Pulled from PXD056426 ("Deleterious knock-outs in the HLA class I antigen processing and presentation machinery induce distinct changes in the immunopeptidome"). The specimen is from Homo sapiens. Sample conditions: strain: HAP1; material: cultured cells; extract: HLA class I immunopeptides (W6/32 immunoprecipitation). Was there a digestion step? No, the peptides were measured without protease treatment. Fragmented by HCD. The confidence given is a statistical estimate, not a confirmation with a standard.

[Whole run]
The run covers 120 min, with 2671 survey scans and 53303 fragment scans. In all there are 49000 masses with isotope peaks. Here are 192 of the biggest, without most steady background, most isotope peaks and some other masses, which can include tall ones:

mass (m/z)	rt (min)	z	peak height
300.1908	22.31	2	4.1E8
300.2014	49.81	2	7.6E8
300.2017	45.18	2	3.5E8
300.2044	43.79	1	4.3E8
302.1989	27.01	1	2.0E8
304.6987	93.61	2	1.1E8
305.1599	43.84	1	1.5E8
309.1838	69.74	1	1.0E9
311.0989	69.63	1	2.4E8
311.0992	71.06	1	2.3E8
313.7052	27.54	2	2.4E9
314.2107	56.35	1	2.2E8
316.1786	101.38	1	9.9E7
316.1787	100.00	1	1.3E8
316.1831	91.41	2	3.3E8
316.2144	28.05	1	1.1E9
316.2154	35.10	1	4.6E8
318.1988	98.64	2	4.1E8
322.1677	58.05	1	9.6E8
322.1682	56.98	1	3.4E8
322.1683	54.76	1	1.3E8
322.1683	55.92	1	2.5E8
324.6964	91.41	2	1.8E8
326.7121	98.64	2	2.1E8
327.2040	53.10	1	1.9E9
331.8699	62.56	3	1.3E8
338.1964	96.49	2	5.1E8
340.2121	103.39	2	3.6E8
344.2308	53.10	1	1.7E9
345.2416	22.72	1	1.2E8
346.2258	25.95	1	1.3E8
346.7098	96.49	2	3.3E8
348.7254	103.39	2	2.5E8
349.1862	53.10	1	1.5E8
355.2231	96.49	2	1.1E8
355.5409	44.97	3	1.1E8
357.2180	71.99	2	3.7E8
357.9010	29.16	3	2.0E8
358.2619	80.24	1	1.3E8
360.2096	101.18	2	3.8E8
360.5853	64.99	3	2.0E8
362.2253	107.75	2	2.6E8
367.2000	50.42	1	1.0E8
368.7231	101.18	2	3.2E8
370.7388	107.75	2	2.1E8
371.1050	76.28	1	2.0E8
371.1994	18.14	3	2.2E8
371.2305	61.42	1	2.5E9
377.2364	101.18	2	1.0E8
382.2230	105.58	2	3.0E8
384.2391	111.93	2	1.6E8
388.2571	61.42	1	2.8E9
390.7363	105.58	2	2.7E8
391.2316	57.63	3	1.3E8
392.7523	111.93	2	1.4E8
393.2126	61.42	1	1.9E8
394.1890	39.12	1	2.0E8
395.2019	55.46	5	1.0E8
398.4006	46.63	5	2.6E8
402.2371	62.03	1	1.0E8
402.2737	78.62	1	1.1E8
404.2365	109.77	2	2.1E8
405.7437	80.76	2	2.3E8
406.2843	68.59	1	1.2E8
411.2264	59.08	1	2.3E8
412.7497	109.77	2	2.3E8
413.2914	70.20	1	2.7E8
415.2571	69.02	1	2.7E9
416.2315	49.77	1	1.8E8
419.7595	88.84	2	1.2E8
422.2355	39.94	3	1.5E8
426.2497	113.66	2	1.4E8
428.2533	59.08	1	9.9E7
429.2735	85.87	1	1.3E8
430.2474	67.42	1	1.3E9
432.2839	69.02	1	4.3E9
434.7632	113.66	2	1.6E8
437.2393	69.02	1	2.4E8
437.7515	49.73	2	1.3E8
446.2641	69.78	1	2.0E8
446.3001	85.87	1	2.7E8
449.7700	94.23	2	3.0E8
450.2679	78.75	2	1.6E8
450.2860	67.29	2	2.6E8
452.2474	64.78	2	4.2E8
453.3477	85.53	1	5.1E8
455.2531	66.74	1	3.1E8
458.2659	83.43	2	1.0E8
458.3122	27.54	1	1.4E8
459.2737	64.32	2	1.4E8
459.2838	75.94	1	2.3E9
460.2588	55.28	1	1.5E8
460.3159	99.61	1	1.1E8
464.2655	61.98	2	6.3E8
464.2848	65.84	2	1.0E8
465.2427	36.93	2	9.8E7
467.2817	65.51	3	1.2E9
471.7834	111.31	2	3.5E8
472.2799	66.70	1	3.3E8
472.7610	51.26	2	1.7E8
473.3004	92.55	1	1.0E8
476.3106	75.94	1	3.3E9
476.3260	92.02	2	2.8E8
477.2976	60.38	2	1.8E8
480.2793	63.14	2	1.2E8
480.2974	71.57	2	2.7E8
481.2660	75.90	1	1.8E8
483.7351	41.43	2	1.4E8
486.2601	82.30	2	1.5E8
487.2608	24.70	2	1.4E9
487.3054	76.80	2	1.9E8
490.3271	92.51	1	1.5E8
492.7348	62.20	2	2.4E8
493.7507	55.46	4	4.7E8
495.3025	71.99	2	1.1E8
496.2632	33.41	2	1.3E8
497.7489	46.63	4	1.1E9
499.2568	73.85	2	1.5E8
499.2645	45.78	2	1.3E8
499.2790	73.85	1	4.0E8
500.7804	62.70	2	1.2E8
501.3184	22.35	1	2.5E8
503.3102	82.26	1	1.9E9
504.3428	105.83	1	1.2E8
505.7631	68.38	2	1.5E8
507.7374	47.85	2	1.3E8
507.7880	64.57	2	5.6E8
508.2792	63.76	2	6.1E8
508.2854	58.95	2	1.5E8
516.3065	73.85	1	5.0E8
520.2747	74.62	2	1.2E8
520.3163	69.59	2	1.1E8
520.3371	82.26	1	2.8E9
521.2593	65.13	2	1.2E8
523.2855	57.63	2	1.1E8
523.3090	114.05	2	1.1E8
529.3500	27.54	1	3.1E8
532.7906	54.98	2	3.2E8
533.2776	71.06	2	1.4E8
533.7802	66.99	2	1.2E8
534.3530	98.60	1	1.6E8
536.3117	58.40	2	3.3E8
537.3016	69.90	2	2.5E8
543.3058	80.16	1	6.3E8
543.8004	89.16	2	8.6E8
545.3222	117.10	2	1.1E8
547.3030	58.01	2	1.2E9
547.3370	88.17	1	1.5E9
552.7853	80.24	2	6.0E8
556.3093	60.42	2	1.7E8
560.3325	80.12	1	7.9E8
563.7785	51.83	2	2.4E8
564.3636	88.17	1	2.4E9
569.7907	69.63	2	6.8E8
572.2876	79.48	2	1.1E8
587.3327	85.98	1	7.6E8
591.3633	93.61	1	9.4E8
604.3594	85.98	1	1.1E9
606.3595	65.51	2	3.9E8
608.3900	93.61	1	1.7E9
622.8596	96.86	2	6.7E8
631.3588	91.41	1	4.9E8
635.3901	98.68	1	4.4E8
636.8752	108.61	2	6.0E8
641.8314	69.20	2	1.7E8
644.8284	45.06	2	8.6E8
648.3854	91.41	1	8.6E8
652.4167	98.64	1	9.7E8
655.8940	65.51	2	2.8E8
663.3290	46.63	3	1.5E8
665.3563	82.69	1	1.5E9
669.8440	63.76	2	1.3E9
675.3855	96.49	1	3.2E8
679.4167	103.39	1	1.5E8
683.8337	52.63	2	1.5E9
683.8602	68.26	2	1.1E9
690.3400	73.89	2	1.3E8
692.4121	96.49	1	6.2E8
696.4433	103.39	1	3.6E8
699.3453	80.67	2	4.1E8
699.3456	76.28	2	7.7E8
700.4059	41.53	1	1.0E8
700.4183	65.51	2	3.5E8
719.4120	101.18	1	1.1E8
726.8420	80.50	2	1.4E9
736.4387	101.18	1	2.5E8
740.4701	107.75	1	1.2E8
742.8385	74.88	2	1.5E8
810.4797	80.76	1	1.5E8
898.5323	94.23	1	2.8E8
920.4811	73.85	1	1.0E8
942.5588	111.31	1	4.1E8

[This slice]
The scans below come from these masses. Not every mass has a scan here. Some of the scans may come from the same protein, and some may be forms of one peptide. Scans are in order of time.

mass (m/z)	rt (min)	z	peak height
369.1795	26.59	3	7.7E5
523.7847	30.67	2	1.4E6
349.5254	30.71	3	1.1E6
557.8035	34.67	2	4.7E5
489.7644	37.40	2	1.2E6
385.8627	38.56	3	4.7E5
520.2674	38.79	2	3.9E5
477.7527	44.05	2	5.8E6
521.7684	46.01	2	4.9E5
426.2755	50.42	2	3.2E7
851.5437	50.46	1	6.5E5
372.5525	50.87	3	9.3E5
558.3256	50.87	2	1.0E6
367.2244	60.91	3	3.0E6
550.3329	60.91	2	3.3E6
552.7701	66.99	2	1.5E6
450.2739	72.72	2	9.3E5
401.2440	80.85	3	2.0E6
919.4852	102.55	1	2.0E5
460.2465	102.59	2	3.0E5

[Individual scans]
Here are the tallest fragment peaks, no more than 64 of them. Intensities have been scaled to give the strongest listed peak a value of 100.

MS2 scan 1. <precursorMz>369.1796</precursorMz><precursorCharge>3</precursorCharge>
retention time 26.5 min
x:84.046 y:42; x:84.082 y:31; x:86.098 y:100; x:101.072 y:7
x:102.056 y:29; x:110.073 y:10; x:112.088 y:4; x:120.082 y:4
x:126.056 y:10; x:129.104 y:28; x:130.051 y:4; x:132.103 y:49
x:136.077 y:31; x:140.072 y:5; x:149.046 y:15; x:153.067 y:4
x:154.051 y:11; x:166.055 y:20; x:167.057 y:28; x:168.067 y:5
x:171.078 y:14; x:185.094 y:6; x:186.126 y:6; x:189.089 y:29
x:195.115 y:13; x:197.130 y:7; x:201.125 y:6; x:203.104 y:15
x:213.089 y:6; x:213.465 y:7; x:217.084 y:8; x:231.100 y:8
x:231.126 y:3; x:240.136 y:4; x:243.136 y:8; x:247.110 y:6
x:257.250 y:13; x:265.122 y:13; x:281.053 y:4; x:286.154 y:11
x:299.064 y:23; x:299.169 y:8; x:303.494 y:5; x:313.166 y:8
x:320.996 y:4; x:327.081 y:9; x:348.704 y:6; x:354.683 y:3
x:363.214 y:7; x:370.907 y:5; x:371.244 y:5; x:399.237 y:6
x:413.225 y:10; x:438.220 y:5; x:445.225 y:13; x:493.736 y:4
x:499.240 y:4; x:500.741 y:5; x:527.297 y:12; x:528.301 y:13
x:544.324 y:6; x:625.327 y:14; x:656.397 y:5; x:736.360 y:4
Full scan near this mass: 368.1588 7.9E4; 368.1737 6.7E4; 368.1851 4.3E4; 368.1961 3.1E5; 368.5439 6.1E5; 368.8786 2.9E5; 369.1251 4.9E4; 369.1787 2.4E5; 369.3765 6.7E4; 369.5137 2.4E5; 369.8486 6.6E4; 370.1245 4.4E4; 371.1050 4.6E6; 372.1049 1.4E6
Possible sequences:
1. SEYTRSYVT, 40%
Protein: Protein unc-93 homolog A (UNC93A, Q86WB7), if the peptide is right
Peak annotations:
m/z 84.046: imm(E-H2O)
m/z 136.077: imm(Y)
m/z 102.056: y1-H2O
m/z 189.089: a2
m/z 625.327: y5
m/z 445.225: y7^2
m/z 217.084: b2
m/z 313.166: y5^2
m/z 201.125: y2-H2O
m/z 500.741: y8-H2O^2
m/z 112.088: imm(R-NH3)
m/z 493.736: b8^2
m/z 354.683: y6-H2O^2

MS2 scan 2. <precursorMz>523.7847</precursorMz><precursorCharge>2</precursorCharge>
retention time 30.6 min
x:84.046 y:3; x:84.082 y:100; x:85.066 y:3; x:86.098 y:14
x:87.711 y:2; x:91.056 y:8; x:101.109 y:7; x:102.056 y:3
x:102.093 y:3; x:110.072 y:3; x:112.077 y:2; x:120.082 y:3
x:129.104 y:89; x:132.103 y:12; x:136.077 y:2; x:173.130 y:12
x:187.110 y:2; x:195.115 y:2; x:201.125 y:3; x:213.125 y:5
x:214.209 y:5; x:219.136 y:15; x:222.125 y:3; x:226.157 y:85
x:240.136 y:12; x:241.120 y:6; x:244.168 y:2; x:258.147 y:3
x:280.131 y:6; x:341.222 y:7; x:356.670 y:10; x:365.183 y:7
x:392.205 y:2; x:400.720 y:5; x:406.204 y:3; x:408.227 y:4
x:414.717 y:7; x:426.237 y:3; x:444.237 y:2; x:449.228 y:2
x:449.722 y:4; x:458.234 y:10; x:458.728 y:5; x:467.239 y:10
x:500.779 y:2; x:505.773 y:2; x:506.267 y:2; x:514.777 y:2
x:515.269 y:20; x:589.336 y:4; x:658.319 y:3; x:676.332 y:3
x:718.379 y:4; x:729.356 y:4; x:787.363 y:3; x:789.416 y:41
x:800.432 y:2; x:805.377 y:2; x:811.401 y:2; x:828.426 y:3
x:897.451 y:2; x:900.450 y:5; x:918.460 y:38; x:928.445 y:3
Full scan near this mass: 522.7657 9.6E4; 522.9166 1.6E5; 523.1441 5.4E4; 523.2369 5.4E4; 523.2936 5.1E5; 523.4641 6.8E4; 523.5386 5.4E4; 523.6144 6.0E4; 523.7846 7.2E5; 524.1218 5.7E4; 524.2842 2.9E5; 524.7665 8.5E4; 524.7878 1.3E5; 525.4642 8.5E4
Possible sequences:
1. KEAERDVSL, 99%
Protein: Gem-associated protein 4 (GEMIN4, P57678)
Peak annotations:
m/z 84.082: imm(K-NH3)
m/z 789.416: y7
m/z 918.460: y8
m/z 515.269: prec-NH3^2
m/z 219.136: y2
m/z 86.098: imm(L/I)
m/z 132.103: y1
m/z 240.136: b2-H2O
m/z 458.234: int(RDVS)
m/z 356.670: b6-NH3^2
m/z 365.183: b6^2
m/z 414.717: b7^2
m/z 101.109: a1
m/z 241.120: b2-NH3
m/z 900.450: y8-H2O
m/z 449.722: b8-NH3^2
m/z 589.336: y5
m/z 718.379: y6
m/z 729.356: b6
m/z 102.056: imm(E)
m/z 201.125: y2-H2O
m/z 828.426: b7
m/z 258.147: b2
m/z 406.204: b7-NH3^2
m/z 84.046: imm(E-H2O)
m/z 449.228: b8-H2O^2
m/z 811.401: b7-NH3
m/z 514.777: prec-H2O^2
m/z 897.451: b8-H2O
m/z 800.432: a7

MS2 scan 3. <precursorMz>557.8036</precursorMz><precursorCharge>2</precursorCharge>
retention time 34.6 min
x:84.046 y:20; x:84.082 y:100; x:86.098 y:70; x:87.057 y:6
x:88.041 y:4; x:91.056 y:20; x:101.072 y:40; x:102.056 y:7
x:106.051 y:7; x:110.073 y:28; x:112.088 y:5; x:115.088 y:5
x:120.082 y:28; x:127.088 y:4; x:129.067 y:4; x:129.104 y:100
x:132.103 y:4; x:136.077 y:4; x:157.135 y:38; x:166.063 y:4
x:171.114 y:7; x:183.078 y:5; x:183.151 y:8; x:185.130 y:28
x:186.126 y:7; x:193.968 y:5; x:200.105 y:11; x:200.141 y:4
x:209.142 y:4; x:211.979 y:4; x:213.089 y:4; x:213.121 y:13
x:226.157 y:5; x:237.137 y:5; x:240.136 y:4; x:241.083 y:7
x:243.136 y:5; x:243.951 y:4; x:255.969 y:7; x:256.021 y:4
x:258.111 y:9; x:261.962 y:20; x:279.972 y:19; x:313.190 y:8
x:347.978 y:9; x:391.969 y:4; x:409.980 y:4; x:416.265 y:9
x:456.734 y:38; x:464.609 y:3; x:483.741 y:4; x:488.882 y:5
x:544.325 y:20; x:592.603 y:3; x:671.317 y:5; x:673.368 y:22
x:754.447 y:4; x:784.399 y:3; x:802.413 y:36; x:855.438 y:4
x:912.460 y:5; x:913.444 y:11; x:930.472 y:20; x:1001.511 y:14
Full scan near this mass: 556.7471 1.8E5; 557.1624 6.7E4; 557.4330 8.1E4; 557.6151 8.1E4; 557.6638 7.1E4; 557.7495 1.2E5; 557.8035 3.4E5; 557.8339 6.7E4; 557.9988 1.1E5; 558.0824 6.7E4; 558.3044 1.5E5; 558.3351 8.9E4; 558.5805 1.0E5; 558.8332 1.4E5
Possible sequences:
1. LAQEEQRQL, 99%
Protein: E3 ubiquitin-protein ligase TRIM58 (TRIM58, Q8NG06)
Peak annotations:
m/z 86.098: imm(L/I)
m/z 101.072: imm(Q)
m/z 157.135: a2
m/z 456.734: y7-H2O^2
m/z 802.413: y6
m/z 185.130: b2
m/z 673.368: y5
m/z 930.472: y7
m/z 84.046: imm(E-H2O)
m/z 544.325: y4
m/z 1001.511: y8
m/z 913.444: y7-NH3
m/z 416.265: y3
m/z 313.190: b3
m/z 102.056: imm(E)
m/z 912.460: y7-H2O
m/z 243.136: y2-NH3
m/z 112.088: imm(R-NH3)
m/z 483.741: b8-NH3^2
m/z 855.438: b7
m/z 132.103: y1
m/z 784.399: y6-H2O

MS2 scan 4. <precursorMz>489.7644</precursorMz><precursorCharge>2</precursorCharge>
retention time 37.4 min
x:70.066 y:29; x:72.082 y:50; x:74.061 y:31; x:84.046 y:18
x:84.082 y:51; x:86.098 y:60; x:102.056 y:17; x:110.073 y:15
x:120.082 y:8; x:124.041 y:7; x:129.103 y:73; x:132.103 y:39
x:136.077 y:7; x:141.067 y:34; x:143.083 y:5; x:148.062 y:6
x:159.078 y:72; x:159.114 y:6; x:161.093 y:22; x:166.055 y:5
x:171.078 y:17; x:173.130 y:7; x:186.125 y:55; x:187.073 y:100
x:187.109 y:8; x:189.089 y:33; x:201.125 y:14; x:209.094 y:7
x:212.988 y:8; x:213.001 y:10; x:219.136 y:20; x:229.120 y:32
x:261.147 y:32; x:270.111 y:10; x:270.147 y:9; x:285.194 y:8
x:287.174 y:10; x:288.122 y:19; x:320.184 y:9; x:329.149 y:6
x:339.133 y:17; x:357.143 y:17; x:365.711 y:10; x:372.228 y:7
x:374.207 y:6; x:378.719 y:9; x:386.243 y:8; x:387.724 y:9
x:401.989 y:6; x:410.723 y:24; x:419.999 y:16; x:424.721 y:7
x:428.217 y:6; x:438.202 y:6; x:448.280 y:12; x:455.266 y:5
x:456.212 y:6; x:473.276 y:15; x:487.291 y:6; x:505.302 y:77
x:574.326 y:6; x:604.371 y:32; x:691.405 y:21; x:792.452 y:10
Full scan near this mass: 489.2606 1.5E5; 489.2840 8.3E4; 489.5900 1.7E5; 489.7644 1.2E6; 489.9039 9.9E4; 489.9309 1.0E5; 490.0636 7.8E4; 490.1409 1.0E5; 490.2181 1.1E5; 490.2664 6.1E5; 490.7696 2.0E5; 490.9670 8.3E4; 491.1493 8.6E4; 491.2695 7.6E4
Possible sequences:
1. GETSVGKTSL, 99%
Protein: Midasin (MDN1, Q9NU22)
Peak annotations:
m/z 187.073: b2
m/z 505.302: y5
m/z 159.078: a2
m/z 86.098: imm(L/I)
m/z 186.125: int(GK)
m/z 84.082: imm(K-NH3)
m/z 72.082: imm(V)
m/z 132.103: y1
m/z 189.089: int(TS)
m/z 604.371: y6
m/z 74.061: imm(T)
m/z 161.093: int(TS-CO)
m/z 691.405: y7
m/z 219.136: y2
m/z 288.122: b3
m/z 84.046: imm(E-H2O)
m/z 102.056: imm(E)
m/z 171.078: int(TS-H2O)
m/z 357.143: b4-H2O
m/z 201.125: y2-H2O
m/z 448.280: y4
m/z 270.111: b3-H2O
m/z 287.174: int(GKT)
m/z 792.452: y8
m/z 320.184: y3
m/z 387.724: y8-H2O^2
m/z 285.194: int(VGK)
m/z 386.243: int(VGKT)
m/z 187.109: int(SV)
m/z 372.228: int(SVGK)
m/z 487.291: y5-H2O
m/z 456.212: b5-H2O
m/z 374.207: int(GKTS)
m/z 159.114: int(SV-CO)

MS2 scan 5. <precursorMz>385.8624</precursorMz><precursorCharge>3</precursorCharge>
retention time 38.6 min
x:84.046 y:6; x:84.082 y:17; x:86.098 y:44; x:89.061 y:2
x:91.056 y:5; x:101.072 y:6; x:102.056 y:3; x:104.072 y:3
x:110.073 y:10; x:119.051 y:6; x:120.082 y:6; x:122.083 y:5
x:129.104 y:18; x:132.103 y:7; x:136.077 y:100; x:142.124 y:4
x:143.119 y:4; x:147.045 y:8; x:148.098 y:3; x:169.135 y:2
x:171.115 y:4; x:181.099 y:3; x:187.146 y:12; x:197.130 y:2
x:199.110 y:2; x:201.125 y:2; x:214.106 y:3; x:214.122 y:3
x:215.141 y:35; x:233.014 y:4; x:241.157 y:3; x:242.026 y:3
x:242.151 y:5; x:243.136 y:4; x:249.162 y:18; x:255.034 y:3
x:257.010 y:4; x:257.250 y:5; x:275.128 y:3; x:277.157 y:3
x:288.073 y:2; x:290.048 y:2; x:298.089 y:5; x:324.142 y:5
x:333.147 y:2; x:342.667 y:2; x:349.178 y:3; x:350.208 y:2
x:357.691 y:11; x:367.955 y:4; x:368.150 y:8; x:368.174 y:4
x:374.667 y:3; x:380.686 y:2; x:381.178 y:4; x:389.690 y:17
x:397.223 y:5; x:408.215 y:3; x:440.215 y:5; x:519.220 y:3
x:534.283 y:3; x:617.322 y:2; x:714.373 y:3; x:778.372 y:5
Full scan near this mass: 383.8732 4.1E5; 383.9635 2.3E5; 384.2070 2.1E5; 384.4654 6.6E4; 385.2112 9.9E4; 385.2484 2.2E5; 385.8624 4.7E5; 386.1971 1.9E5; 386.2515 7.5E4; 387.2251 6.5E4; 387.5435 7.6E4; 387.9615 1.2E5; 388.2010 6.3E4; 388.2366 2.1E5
Possible sequences:
1. YLTPM(ox)HHQL, 99%
Protein: Homeobox protein OTX2 (OTX2, P32243)
Peak annotations:
m/z 136.077: imm(Y)
m/z 86.098: imm(L/I)
m/z 215.141: int(LT)
m/z 249.162: a2
m/z 389.690: y6^2
m/z 187.146: int(LT-CO)
m/z 357.691: y6-CH4SO^2
m/z 110.073: imm(H)
m/z 132.103: y1
m/z 84.046: imm(Q-NH3)
m/z 101.072: imm(Q)
m/z 397.223: y3
m/z 242.151: y2-H2O
m/z 440.215: y7^2
m/z 778.372: y6
m/z 171.115: int(TP-CO)
m/z 381.178: y6-NH3^2
m/z 243.136: y2-NH3
m/z 714.373: y6-CH4SO
m/z 277.157: b2
m/z 275.128: int(HH)
m/z 534.283: y4
m/z 181.099: int(TP-H2O)
m/z 519.220: int(PM(ox)HH)
m/z 408.215: y7-CH4SO^2
m/z 197.130: int(LT-H2O)
m/z 350.208: a3
m/z 199.110: int(TP)
m/z 617.322: y5-CH4SO

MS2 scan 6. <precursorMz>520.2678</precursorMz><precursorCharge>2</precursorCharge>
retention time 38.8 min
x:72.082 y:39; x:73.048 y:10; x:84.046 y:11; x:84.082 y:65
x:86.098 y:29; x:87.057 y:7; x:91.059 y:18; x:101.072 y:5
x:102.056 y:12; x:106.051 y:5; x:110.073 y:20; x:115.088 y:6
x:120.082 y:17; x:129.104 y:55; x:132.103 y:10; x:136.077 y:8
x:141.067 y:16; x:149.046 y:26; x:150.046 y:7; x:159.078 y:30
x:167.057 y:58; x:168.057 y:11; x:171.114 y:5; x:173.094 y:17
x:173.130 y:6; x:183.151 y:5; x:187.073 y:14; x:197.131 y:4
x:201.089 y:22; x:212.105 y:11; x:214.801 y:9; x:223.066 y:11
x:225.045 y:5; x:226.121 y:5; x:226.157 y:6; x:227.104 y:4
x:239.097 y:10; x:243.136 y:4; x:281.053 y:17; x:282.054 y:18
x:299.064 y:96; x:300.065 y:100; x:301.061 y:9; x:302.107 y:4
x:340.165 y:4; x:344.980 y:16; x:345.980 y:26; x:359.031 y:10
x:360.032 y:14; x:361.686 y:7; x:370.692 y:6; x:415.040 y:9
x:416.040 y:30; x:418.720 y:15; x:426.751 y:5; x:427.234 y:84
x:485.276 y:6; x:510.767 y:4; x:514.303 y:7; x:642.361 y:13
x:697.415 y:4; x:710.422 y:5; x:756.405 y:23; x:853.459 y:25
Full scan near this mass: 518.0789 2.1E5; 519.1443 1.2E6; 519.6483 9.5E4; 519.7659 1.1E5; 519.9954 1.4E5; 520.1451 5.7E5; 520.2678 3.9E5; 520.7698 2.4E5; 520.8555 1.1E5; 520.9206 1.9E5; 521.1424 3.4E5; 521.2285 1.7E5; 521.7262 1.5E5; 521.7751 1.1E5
Possible sequences:
1. GEPNQRPEL, 99%
Protein: Dystroglycan 1 (DAG1, Q14118)
Peak annotations:
m/z 427.234: y7^2
m/z 159.078: a2
m/z 86.098: imm(L/I)
m/z 853.459: y7
m/z 756.405: y6
m/z 418.720: y7-NH3^2
m/z 187.073: b2
m/z 642.361: y5
m/z 102.056: imm(E)
m/z 84.046: imm(E-H2O)
m/z 132.103: y1
m/z 87.057: imm(N)
m/z 514.303: y4
m/z 101.072: imm(Q)
m/z 340.165: int(PNQ)
m/z 243.136: y2-H2O

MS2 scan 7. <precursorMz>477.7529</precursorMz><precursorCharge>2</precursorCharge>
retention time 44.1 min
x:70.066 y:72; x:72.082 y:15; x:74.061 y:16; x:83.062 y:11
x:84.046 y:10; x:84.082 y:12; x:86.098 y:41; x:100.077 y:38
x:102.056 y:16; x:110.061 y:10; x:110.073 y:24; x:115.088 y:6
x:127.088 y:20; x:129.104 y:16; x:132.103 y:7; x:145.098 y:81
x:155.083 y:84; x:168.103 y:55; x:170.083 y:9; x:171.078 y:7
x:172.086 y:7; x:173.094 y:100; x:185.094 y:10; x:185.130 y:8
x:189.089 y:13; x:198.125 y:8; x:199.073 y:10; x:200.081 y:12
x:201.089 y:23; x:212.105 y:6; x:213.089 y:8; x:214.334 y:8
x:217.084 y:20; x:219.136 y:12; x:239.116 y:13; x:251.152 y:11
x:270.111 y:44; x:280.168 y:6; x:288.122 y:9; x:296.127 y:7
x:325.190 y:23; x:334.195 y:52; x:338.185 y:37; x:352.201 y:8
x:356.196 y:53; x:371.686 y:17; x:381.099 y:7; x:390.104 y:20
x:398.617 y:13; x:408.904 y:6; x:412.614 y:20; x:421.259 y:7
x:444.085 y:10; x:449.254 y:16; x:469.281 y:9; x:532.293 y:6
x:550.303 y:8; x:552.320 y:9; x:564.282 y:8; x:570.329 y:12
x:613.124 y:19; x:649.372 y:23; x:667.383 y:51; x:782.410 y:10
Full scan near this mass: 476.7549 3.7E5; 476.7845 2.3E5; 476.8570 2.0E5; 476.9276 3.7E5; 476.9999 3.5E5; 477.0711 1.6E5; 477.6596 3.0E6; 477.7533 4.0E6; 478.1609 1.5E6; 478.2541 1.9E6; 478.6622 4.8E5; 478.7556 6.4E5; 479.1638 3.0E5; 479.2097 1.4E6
Possible sequences:
1. ATDPTIHTV, 99%
Protein: Alpha-1,2-mannosyltransferase ALG9 (ALG9, Q9H6U8)
Peak annotations:
m/z 173.094: b2
m/z 155.083: b2-H2O
m/z 145.098: a2
m/z 70.066: imm(P)
m/z 356.196: y3
m/z 334.195: y6^2
m/z 667.383: y6
m/z 270.111: b3-H2O
m/z 86.098: imm(L/I)
m/z 100.077: y1-H2O
m/z 338.185: y3-H2O
m/z 110.073: imm(H)
m/z 649.372: y6-H2O
m/z 325.190: y6-H2O^2
m/z 217.084: int(TD)
m/z 449.254: int(PTIH)
m/z 74.061: imm(T)
m/z 72.082: imm(V)
m/z 189.089: int(TD-CO)
m/z 239.116: int(HT)
m/z 570.329: y5
m/z 219.136: y2
m/z 251.152: int(IH)
m/z 185.094: int(DP-CO)
m/z 199.073: int(TD-H2O)
m/z 782.410: y7
m/z 552.320: y5-H2O
m/z 288.122: b3
m/z 469.281: y4
m/z 213.089: int(DP)
m/z 352.201: int(TIH)
m/z 550.303: int(PTIHT)

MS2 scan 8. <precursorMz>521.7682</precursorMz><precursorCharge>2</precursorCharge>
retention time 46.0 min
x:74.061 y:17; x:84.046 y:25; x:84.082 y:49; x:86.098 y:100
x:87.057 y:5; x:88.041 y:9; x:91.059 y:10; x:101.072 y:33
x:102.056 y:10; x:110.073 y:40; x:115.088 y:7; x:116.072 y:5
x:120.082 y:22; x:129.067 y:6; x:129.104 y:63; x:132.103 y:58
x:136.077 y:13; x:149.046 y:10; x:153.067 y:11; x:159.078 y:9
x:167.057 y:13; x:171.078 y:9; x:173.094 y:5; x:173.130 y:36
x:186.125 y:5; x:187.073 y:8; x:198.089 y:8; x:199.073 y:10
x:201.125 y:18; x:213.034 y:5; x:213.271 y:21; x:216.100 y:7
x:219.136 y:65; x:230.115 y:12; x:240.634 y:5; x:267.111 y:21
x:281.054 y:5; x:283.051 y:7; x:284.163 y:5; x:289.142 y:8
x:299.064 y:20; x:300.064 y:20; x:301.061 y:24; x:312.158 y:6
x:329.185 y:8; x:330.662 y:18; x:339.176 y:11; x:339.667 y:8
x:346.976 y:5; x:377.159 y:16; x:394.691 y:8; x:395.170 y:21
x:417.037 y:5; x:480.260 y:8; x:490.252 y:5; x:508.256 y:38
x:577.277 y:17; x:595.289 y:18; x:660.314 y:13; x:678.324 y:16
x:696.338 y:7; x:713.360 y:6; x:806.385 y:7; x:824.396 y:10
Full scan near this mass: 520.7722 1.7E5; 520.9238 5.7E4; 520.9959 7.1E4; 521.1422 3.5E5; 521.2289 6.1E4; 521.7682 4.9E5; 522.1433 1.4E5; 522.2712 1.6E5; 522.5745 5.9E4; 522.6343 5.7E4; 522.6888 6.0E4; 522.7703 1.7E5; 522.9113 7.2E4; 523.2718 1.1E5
Possible sequences:
1. HEQLSTQSL, 99%
Protein: Clathrin heavy chain 1 (CLTC, Q00610)
Peak annotations:
m/z 86.098: imm(L/I)
m/z 219.136: y2
m/z 132.103: y1
m/z 110.073: imm(H)
m/z 508.256: b4
m/z 101.072: imm(Q)
m/z 84.046: imm(E-H2O)
m/z 395.170: b3
m/z 267.111: b2
m/z 595.289: b5
m/z 201.125: y2-H2O
m/z 74.061: imm(T)
m/z 577.277: b5-H2O
m/z 678.324: b6-H2O
m/z 377.159: b3-H2O
m/z 230.115: int(TQ)
m/z 824.396: b7
m/z 102.056: imm(E)
m/z 480.260: a4
m/z 329.185: y3-H2O
m/z 339.667: b6-H2O^2
m/z 198.089: int(QS-H2O)
m/z 289.142: b5-H2O^2
m/z 806.385: b7-H2O
m/z 216.100: int(QS)
m/z 696.338: b6

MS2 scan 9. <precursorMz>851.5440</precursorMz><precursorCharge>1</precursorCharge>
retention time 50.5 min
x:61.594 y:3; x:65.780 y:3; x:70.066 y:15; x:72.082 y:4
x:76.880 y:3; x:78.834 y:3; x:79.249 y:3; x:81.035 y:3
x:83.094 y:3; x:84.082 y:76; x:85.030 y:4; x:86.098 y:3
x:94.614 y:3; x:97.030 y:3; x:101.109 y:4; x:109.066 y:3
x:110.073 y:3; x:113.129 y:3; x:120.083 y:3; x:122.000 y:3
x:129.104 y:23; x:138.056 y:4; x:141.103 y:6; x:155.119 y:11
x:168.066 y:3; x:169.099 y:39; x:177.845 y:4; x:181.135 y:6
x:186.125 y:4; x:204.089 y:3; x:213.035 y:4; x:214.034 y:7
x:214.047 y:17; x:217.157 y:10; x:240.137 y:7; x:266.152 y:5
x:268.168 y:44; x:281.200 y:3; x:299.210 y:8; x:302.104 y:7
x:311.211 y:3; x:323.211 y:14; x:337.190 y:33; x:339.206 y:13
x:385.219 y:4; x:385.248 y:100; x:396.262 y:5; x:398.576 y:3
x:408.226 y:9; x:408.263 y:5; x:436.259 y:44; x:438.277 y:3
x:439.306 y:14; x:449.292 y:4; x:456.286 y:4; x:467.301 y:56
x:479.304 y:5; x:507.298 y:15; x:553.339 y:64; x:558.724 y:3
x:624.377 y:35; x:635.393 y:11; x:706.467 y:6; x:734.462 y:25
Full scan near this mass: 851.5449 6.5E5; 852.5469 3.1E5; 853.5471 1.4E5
Possible sequences:
1. KVAPAPAVV, 99%
Protein: Large ribosomal subunit protein eL8 (RPL7A, P62424)
Peak annotations:
m/z 385.248: y4
m/z 84.082: imm(K-NH3)
m/z 553.339: y6
m/z 467.301: b5
m/z 436.259: int(PAPAV)
m/z 268.168: int(VAP)
m/z 169.099: int(AP)
m/z 624.377: y7
m/z 337.190: int(APAP)
m/z 734.462: b8
m/z 70.066: imm(P)
m/z 439.306: a5
m/z 339.206: int(VAPA)
m/z 635.393: b7
m/z 217.157: y2
m/z 299.210: b3
m/z 240.137: int(APA)
m/z 141.103: int(AP-CO)
m/z 706.467: a8
m/z 266.152: int(PAP)
m/z 396.262: b4
m/z 449.292: b5-H2O
m/z 456.286: y5
m/z 72.082: imm(V)
m/z 101.109: a1

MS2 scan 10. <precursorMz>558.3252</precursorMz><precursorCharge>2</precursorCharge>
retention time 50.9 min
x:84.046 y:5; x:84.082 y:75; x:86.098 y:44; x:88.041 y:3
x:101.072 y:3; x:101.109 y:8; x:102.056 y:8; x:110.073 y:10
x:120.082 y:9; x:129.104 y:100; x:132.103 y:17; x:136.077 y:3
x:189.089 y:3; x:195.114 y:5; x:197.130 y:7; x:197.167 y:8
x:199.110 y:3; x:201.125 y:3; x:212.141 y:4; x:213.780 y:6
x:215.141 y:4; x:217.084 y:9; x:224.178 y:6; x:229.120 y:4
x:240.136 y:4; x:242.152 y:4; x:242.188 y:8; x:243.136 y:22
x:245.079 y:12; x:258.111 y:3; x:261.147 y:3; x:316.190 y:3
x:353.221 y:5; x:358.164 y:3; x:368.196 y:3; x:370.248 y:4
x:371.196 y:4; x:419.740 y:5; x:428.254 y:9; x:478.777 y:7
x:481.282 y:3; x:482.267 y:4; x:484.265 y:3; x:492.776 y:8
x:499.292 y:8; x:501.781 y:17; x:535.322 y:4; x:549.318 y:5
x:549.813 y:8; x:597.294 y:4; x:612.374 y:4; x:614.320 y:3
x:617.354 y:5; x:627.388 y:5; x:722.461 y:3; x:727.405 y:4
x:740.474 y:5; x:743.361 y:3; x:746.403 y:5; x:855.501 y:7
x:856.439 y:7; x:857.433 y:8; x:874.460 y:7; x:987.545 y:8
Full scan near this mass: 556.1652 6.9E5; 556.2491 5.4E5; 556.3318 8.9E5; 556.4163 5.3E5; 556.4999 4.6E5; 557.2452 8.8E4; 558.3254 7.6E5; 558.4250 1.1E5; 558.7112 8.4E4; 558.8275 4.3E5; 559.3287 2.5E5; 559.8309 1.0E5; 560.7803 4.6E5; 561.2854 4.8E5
Possible sequences:
1. KLQEKLDEL, 99%
Protein: Peroxynitrite isomerase THAP4 (THAP4, Q8WY91)
Peak annotations:
m/z 84.082: imm(K-NH3)
m/z 86.098: imm(L/I)
m/z 243.136: y2-H2O
m/z 132.103: y1
m/z 428.254: b7^2
m/z 101.109: a1
m/z 857.433: y7-NH3
m/z 102.056: imm(E)
m/z 987.545: y8
m/z 242.188: b2
m/z 549.813: prec-NH3^2
m/z 499.292: b4
m/z 492.776: b8^2
m/z 874.460: y7
m/z 855.501: b7
m/z 224.178: b2-H2O
m/z 627.388: b5
m/z 549.318: prec-H2O^2
m/z 617.354: y5
m/z 419.740: b7-NH3^2
m/z 84.046: imm(E-H2O)
m/z 746.403: y6
m/z 740.474: b6
m/z 353.221: b3-NH3
m/z 370.248: b3
m/z 371.196: int(LQE)
m/z 482.267: b4-NH3
m/z 481.282: b4-H2O
m/z 722.461: b6-H2O
m/z 484.265: b8-NH3^2
m/z 101.072: imm(Q)
m/z 261.147: y2
m/z 358.164: y3-H2O
m/z 88.041: imm(D)

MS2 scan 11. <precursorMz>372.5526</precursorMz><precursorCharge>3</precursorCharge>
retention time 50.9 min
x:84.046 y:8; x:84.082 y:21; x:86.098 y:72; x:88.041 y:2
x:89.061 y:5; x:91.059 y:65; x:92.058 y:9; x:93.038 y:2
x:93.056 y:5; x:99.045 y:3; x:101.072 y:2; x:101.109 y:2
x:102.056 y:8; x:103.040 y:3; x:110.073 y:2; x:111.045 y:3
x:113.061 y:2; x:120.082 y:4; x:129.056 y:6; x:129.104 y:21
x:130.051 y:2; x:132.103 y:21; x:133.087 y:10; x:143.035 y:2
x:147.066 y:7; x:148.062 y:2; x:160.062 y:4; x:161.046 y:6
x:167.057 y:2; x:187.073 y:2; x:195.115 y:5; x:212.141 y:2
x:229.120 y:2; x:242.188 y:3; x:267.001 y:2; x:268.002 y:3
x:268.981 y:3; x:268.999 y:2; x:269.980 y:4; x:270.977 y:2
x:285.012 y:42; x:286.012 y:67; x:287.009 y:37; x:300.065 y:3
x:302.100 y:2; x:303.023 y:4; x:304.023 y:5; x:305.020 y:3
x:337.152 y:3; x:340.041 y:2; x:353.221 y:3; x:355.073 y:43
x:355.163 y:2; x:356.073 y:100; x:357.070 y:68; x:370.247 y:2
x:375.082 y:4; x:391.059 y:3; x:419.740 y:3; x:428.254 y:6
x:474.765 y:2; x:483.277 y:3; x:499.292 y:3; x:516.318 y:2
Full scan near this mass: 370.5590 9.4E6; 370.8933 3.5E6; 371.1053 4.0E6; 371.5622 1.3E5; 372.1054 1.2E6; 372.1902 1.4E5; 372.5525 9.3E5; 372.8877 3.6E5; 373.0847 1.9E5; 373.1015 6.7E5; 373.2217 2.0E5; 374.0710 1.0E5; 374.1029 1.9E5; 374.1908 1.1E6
Same neutral mass as scan 10, at another charge and at about the same time. Recurring here: that scan's b2, b3, b4, b7^2 and y1.
Possible sequences:
1. KLQEKLDEL, 99%
Protein: Peroxynitrite isomerase THAP4 (THAP4, Q8WY91)
Peak annotations:
m/z 86.098: imm(L/I)
m/z 84.082: imm(K-NH3)
m/z 132.103: y1
m/z 102.056: imm(E)
m/z 84.046: imm(E-H2O)
m/z 428.254: b7^2
m/z 242.188: b2
m/z 499.292: b4
m/z 353.221: b3-NH3
m/z 419.740: b7-NH3^2
m/z 101.072: imm(Q)
m/z 370.247: b3
m/z 88.041: imm(D)
m/z 101.109: a1

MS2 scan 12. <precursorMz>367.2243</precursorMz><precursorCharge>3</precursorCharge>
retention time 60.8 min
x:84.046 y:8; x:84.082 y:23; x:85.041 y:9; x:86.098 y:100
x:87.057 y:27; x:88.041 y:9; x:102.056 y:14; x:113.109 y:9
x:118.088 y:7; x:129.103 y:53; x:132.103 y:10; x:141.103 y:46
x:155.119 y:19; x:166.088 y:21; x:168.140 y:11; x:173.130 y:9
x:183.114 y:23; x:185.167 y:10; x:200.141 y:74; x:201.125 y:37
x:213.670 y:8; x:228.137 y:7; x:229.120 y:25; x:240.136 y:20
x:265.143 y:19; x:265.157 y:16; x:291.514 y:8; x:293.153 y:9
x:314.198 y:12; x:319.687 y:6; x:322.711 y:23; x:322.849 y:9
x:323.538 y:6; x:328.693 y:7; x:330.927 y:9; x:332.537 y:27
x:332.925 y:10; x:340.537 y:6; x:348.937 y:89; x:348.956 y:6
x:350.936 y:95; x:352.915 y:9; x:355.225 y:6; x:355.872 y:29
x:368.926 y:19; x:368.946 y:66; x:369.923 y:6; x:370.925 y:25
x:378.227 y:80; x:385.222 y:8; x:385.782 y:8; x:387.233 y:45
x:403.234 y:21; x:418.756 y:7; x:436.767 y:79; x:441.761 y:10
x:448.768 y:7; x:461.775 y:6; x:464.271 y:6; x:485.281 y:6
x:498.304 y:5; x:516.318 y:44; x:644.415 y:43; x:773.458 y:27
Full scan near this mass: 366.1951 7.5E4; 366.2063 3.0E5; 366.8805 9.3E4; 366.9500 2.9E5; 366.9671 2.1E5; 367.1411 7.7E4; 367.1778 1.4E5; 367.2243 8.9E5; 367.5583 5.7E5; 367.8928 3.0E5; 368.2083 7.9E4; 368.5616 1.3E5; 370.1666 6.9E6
Possible sequences:
1. NIVEKLREV, 99%
Protein: Tripartite motif-containing protein 5 (TRIM5, Q9C035)
Peak annotations:
m/z 86.098: imm(L/I)
m/z 378.227: y6-H2O^2
m/z 436.767: y7^2
m/z 200.141: a2
m/z 387.233: y6^2
m/z 516.318: y4
m/z 644.415: y5
m/z 773.458: y6
m/z 87.057: a1
m/z 229.120: y2-H2O
m/z 322.711: y5^2
m/z 84.082: imm(K-NH3)
m/z 403.234: y3
m/z 102.056: imm(E)
m/z 314.198: y5-NH3^2
m/z 291.514: y7^3
m/z 84.046: imm(E-H2O)
m/z 385.222: y3-H2O
m/z 118.088: y1
m/z 418.756: b7-NH3^2
m/z 228.137: b2
m/z 498.304: y4-H2O

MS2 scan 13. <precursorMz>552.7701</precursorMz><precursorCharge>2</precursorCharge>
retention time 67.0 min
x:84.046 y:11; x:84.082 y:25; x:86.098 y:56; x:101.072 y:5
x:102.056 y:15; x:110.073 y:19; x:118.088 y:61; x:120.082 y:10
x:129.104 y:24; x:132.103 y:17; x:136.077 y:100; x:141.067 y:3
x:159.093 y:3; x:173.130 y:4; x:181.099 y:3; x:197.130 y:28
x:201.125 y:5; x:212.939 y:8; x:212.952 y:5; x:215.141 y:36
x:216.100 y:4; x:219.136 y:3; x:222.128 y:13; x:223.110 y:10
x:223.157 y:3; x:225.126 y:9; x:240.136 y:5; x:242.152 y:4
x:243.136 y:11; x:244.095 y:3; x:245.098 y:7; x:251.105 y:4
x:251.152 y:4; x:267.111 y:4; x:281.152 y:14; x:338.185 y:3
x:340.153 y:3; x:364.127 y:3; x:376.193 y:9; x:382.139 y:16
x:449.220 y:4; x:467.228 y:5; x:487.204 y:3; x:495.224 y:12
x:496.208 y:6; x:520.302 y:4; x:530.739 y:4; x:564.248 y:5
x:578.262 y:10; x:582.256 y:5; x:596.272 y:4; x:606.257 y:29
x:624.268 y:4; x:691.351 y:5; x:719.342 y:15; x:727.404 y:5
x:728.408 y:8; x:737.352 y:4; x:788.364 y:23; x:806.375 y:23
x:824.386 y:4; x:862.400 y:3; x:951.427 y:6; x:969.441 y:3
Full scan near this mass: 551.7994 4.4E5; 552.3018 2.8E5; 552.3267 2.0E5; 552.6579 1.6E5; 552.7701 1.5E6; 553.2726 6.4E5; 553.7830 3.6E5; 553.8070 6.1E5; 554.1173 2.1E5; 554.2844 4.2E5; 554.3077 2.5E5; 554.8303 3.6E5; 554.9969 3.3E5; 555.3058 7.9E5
Possible sequences:
1. ELDEHISYV, 99%
Protein: Exocyst complex component 5 (EXOC5, O00471)
Peak annotations:
m/z 136.077: imm(Y)
m/z 118.088: y1
m/z 86.098: imm(L/I)
m/z 215.141: a2
m/z 606.257: b5-H2O
m/z 806.375: b7-H2O
m/z 110.073: imm(H)
m/z 382.139: int(DEH)
m/z 719.342: b6-H2O
m/z 102.056: a1
m/z 281.152: y2
m/z 495.224: int(LDEH)
m/z 84.046: imm(E-H2O)
m/z 243.136: b2
m/z 223.110: int(SY-CO)
m/z 225.126: b2-H2O
m/z 467.228: int(EHIS)
m/z 201.125: int(IS)
m/z 624.268: b5
m/z 173.130: int(IS-CO)
m/z 251.105: int(SY)
m/z 267.111: int(EH)
m/z 824.386: b7
m/z 596.272: a5
m/z 251.152: int(HI)
m/z 737.352: b6
m/z 862.400: y7
m/z 969.441: b8-H2O
m/z 338.185: int(HIS)
m/z 487.204: b4
m/z 364.127: int(DEH-H2O)
m/z 223.157: int(HI-CO)
m/z 340.153: b3-H2O

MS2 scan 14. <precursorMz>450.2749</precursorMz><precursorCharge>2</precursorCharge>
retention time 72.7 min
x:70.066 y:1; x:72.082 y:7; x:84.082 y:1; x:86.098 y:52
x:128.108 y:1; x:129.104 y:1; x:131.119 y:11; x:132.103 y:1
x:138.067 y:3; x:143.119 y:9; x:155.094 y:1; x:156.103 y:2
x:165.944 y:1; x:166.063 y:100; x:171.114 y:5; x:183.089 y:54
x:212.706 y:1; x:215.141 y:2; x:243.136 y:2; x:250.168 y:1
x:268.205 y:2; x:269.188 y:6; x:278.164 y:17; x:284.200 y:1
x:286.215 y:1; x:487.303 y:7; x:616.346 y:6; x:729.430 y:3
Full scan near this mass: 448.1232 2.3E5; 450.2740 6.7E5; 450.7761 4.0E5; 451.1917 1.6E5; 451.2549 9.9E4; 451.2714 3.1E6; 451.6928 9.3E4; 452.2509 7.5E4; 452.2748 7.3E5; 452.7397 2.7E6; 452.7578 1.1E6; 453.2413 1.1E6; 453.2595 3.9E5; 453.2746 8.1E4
Possible sequences:
1. GLLENVRV, 60%
2. GLLEGVRGV, 15%
The fragments do not clearly separate these candidates.
Peak annotations, assuming the first:
m/z 86.098: imm(L/I)
m/z 143.119: a2
m/z 72.082: imm(V)
m/z 487.303: y4
m/z 616.346: y5
m/z 171.114: b2
m/z 729.430: y6
m/z 284.200: b3

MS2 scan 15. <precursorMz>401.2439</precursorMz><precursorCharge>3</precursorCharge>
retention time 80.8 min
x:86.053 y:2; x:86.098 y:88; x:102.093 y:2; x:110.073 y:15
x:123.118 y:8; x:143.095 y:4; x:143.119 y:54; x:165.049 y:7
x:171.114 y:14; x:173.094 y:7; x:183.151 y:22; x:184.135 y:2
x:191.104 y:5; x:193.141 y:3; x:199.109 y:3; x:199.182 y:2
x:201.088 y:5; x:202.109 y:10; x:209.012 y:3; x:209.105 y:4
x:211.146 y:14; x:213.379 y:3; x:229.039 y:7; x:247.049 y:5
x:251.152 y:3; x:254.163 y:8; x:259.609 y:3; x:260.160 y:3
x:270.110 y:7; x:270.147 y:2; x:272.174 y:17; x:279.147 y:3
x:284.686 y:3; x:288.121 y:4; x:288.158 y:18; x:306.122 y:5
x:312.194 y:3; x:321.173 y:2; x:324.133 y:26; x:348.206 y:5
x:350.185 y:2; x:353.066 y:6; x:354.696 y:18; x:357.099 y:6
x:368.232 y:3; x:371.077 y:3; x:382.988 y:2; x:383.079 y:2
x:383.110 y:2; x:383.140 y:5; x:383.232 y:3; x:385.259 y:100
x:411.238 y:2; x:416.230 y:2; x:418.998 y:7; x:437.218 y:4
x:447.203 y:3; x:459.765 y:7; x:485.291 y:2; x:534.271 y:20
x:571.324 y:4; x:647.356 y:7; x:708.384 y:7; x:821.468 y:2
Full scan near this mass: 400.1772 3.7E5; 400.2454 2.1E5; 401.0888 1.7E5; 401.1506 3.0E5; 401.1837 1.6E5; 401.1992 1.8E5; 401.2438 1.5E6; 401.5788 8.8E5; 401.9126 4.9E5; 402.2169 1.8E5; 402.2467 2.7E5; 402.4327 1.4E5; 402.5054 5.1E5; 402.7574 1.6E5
Possible sequences:
1. GLIPIHADPRL, 99%
Protein: DNA-directed RNA polymerases I and III subunit RPAC1 (POLR1C, O15160)
Peak annotations:
m/z 385.259: y3
m/z 86.098: imm(L/I)
m/z 143.119: a2
m/z 324.133: int(HAD)
m/z 183.151: int(IP-CO)
m/z 534.271: int(PIHAD)
m/z 354.696: y6^2
m/z 110.073: imm(H)
m/z 211.146: int(IP)
m/z 171.114: b2
m/z 254.163: int(PR)
m/z 708.384: y6
m/z 459.765: y8^2
m/z 348.206: int(PIH)
m/z 437.218: int(IHAD)
m/z 571.324: y5
m/z 209.105: int(HA)
m/z 251.152: int(IH)
m/z 368.232: y3-NH3
m/z 411.238: y7^2
m/z 821.468: y7

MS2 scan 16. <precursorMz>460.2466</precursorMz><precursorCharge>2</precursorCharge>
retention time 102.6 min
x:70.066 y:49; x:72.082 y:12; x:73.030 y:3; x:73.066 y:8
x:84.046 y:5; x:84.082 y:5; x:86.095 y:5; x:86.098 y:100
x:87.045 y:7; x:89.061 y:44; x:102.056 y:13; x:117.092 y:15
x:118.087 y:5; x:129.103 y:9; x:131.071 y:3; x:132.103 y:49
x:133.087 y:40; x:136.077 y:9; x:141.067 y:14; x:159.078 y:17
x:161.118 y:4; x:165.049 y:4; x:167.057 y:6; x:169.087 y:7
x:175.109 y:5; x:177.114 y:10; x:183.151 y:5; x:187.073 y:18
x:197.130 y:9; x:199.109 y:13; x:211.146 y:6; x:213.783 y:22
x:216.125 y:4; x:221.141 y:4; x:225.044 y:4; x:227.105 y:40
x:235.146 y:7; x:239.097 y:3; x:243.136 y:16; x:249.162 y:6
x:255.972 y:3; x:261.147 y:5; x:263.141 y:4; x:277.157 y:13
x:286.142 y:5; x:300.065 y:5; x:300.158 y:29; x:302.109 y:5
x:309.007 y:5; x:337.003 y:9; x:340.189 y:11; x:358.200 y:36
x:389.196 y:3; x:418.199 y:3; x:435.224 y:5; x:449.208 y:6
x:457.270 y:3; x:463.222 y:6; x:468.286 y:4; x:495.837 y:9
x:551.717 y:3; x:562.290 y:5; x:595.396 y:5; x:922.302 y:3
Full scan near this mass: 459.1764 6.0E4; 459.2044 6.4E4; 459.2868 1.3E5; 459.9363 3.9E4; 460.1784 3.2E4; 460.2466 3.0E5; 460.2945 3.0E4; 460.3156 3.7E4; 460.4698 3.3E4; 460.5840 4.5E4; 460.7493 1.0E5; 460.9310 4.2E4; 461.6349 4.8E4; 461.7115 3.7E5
Possible sequences:
1. GEIYVPEL, 95%
Protein: Midasin (MDN1, Q9NU22)
Peak annotations:
m/z 86.098: imm(L/I)
m/z 132.103: y1
m/z 70.066: imm(P)
m/z 227.105: int(PE)
m/z 358.200: y3
m/z 300.158: b3
m/z 187.073: b2
m/z 159.078: a2
m/z 243.136: y2-H2O
m/z 102.056: imm(E)
m/z 199.109: int(PE-CO)
m/z 277.157: int(IY)
m/z 72.082: imm(V)
m/z 340.189: y3-H2O
m/z 136.077: imm(Y)
m/z 197.130: int(VP)
m/z 235.146: int(YV-CO)
m/z 249.162: int(IY-CO)
m/z 463.222: b4
m/z 562.290: b5
m/z 261.147: y2
m/z 84.046: imm(E-H2O)
m/z 435.224: a4
m/z 263.141: int(YV)
m/z 457.270: y4

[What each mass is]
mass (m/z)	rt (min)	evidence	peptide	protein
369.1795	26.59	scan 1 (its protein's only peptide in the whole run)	SEYTRSYVT (only a guess)	UNC93A, if the peptide is right (rests on one peptide)
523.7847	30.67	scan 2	KEAERDVSL	GEMIN4
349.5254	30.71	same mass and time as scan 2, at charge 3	KEAERDVSL	GEMIN4
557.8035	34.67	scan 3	LAQEEQRQL	TRIM58
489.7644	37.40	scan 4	GETSVGKTSL	MDN1
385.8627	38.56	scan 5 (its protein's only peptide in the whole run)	YLTPM(ox)HHQL	OTX2 (rests on one peptide)
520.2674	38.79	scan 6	GEPNQRPEL	DAG1
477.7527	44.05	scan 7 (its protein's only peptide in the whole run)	ATDPTIHTV	ALG9 (rests on one peptide)
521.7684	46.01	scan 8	HEQLSTQSL	CLTC
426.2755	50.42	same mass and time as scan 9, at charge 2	KVAPAPAVV	RPL7A
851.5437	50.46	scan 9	KVAPAPAVV	RPL7A
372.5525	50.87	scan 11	KLQEKLDEL	THAP4
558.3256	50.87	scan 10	KLQEKLDEL	THAP4
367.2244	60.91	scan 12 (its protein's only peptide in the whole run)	NIVEKLREV	TRIM5 (rests on one peptide)
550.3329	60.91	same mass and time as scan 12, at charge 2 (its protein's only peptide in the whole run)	NIVEKLREV	TRIM5 (rests on one peptide)
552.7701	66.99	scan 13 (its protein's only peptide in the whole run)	ELDEHISYV	EXOC5 (rests on one peptide)
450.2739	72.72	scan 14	GLLENVRV (uncertain)	-
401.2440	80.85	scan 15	GLIPIHADPRL	POLR1C
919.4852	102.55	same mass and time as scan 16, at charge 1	GEIYVPEL	MDN1
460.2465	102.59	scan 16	GEIYVPEL	MDN1

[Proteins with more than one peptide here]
- Scans 4 and 16: 2 peptides of Midasin (MDN1, Q9NU22). These scans cover residues 1084-1093 and 1844-1851 of its 5596 residues.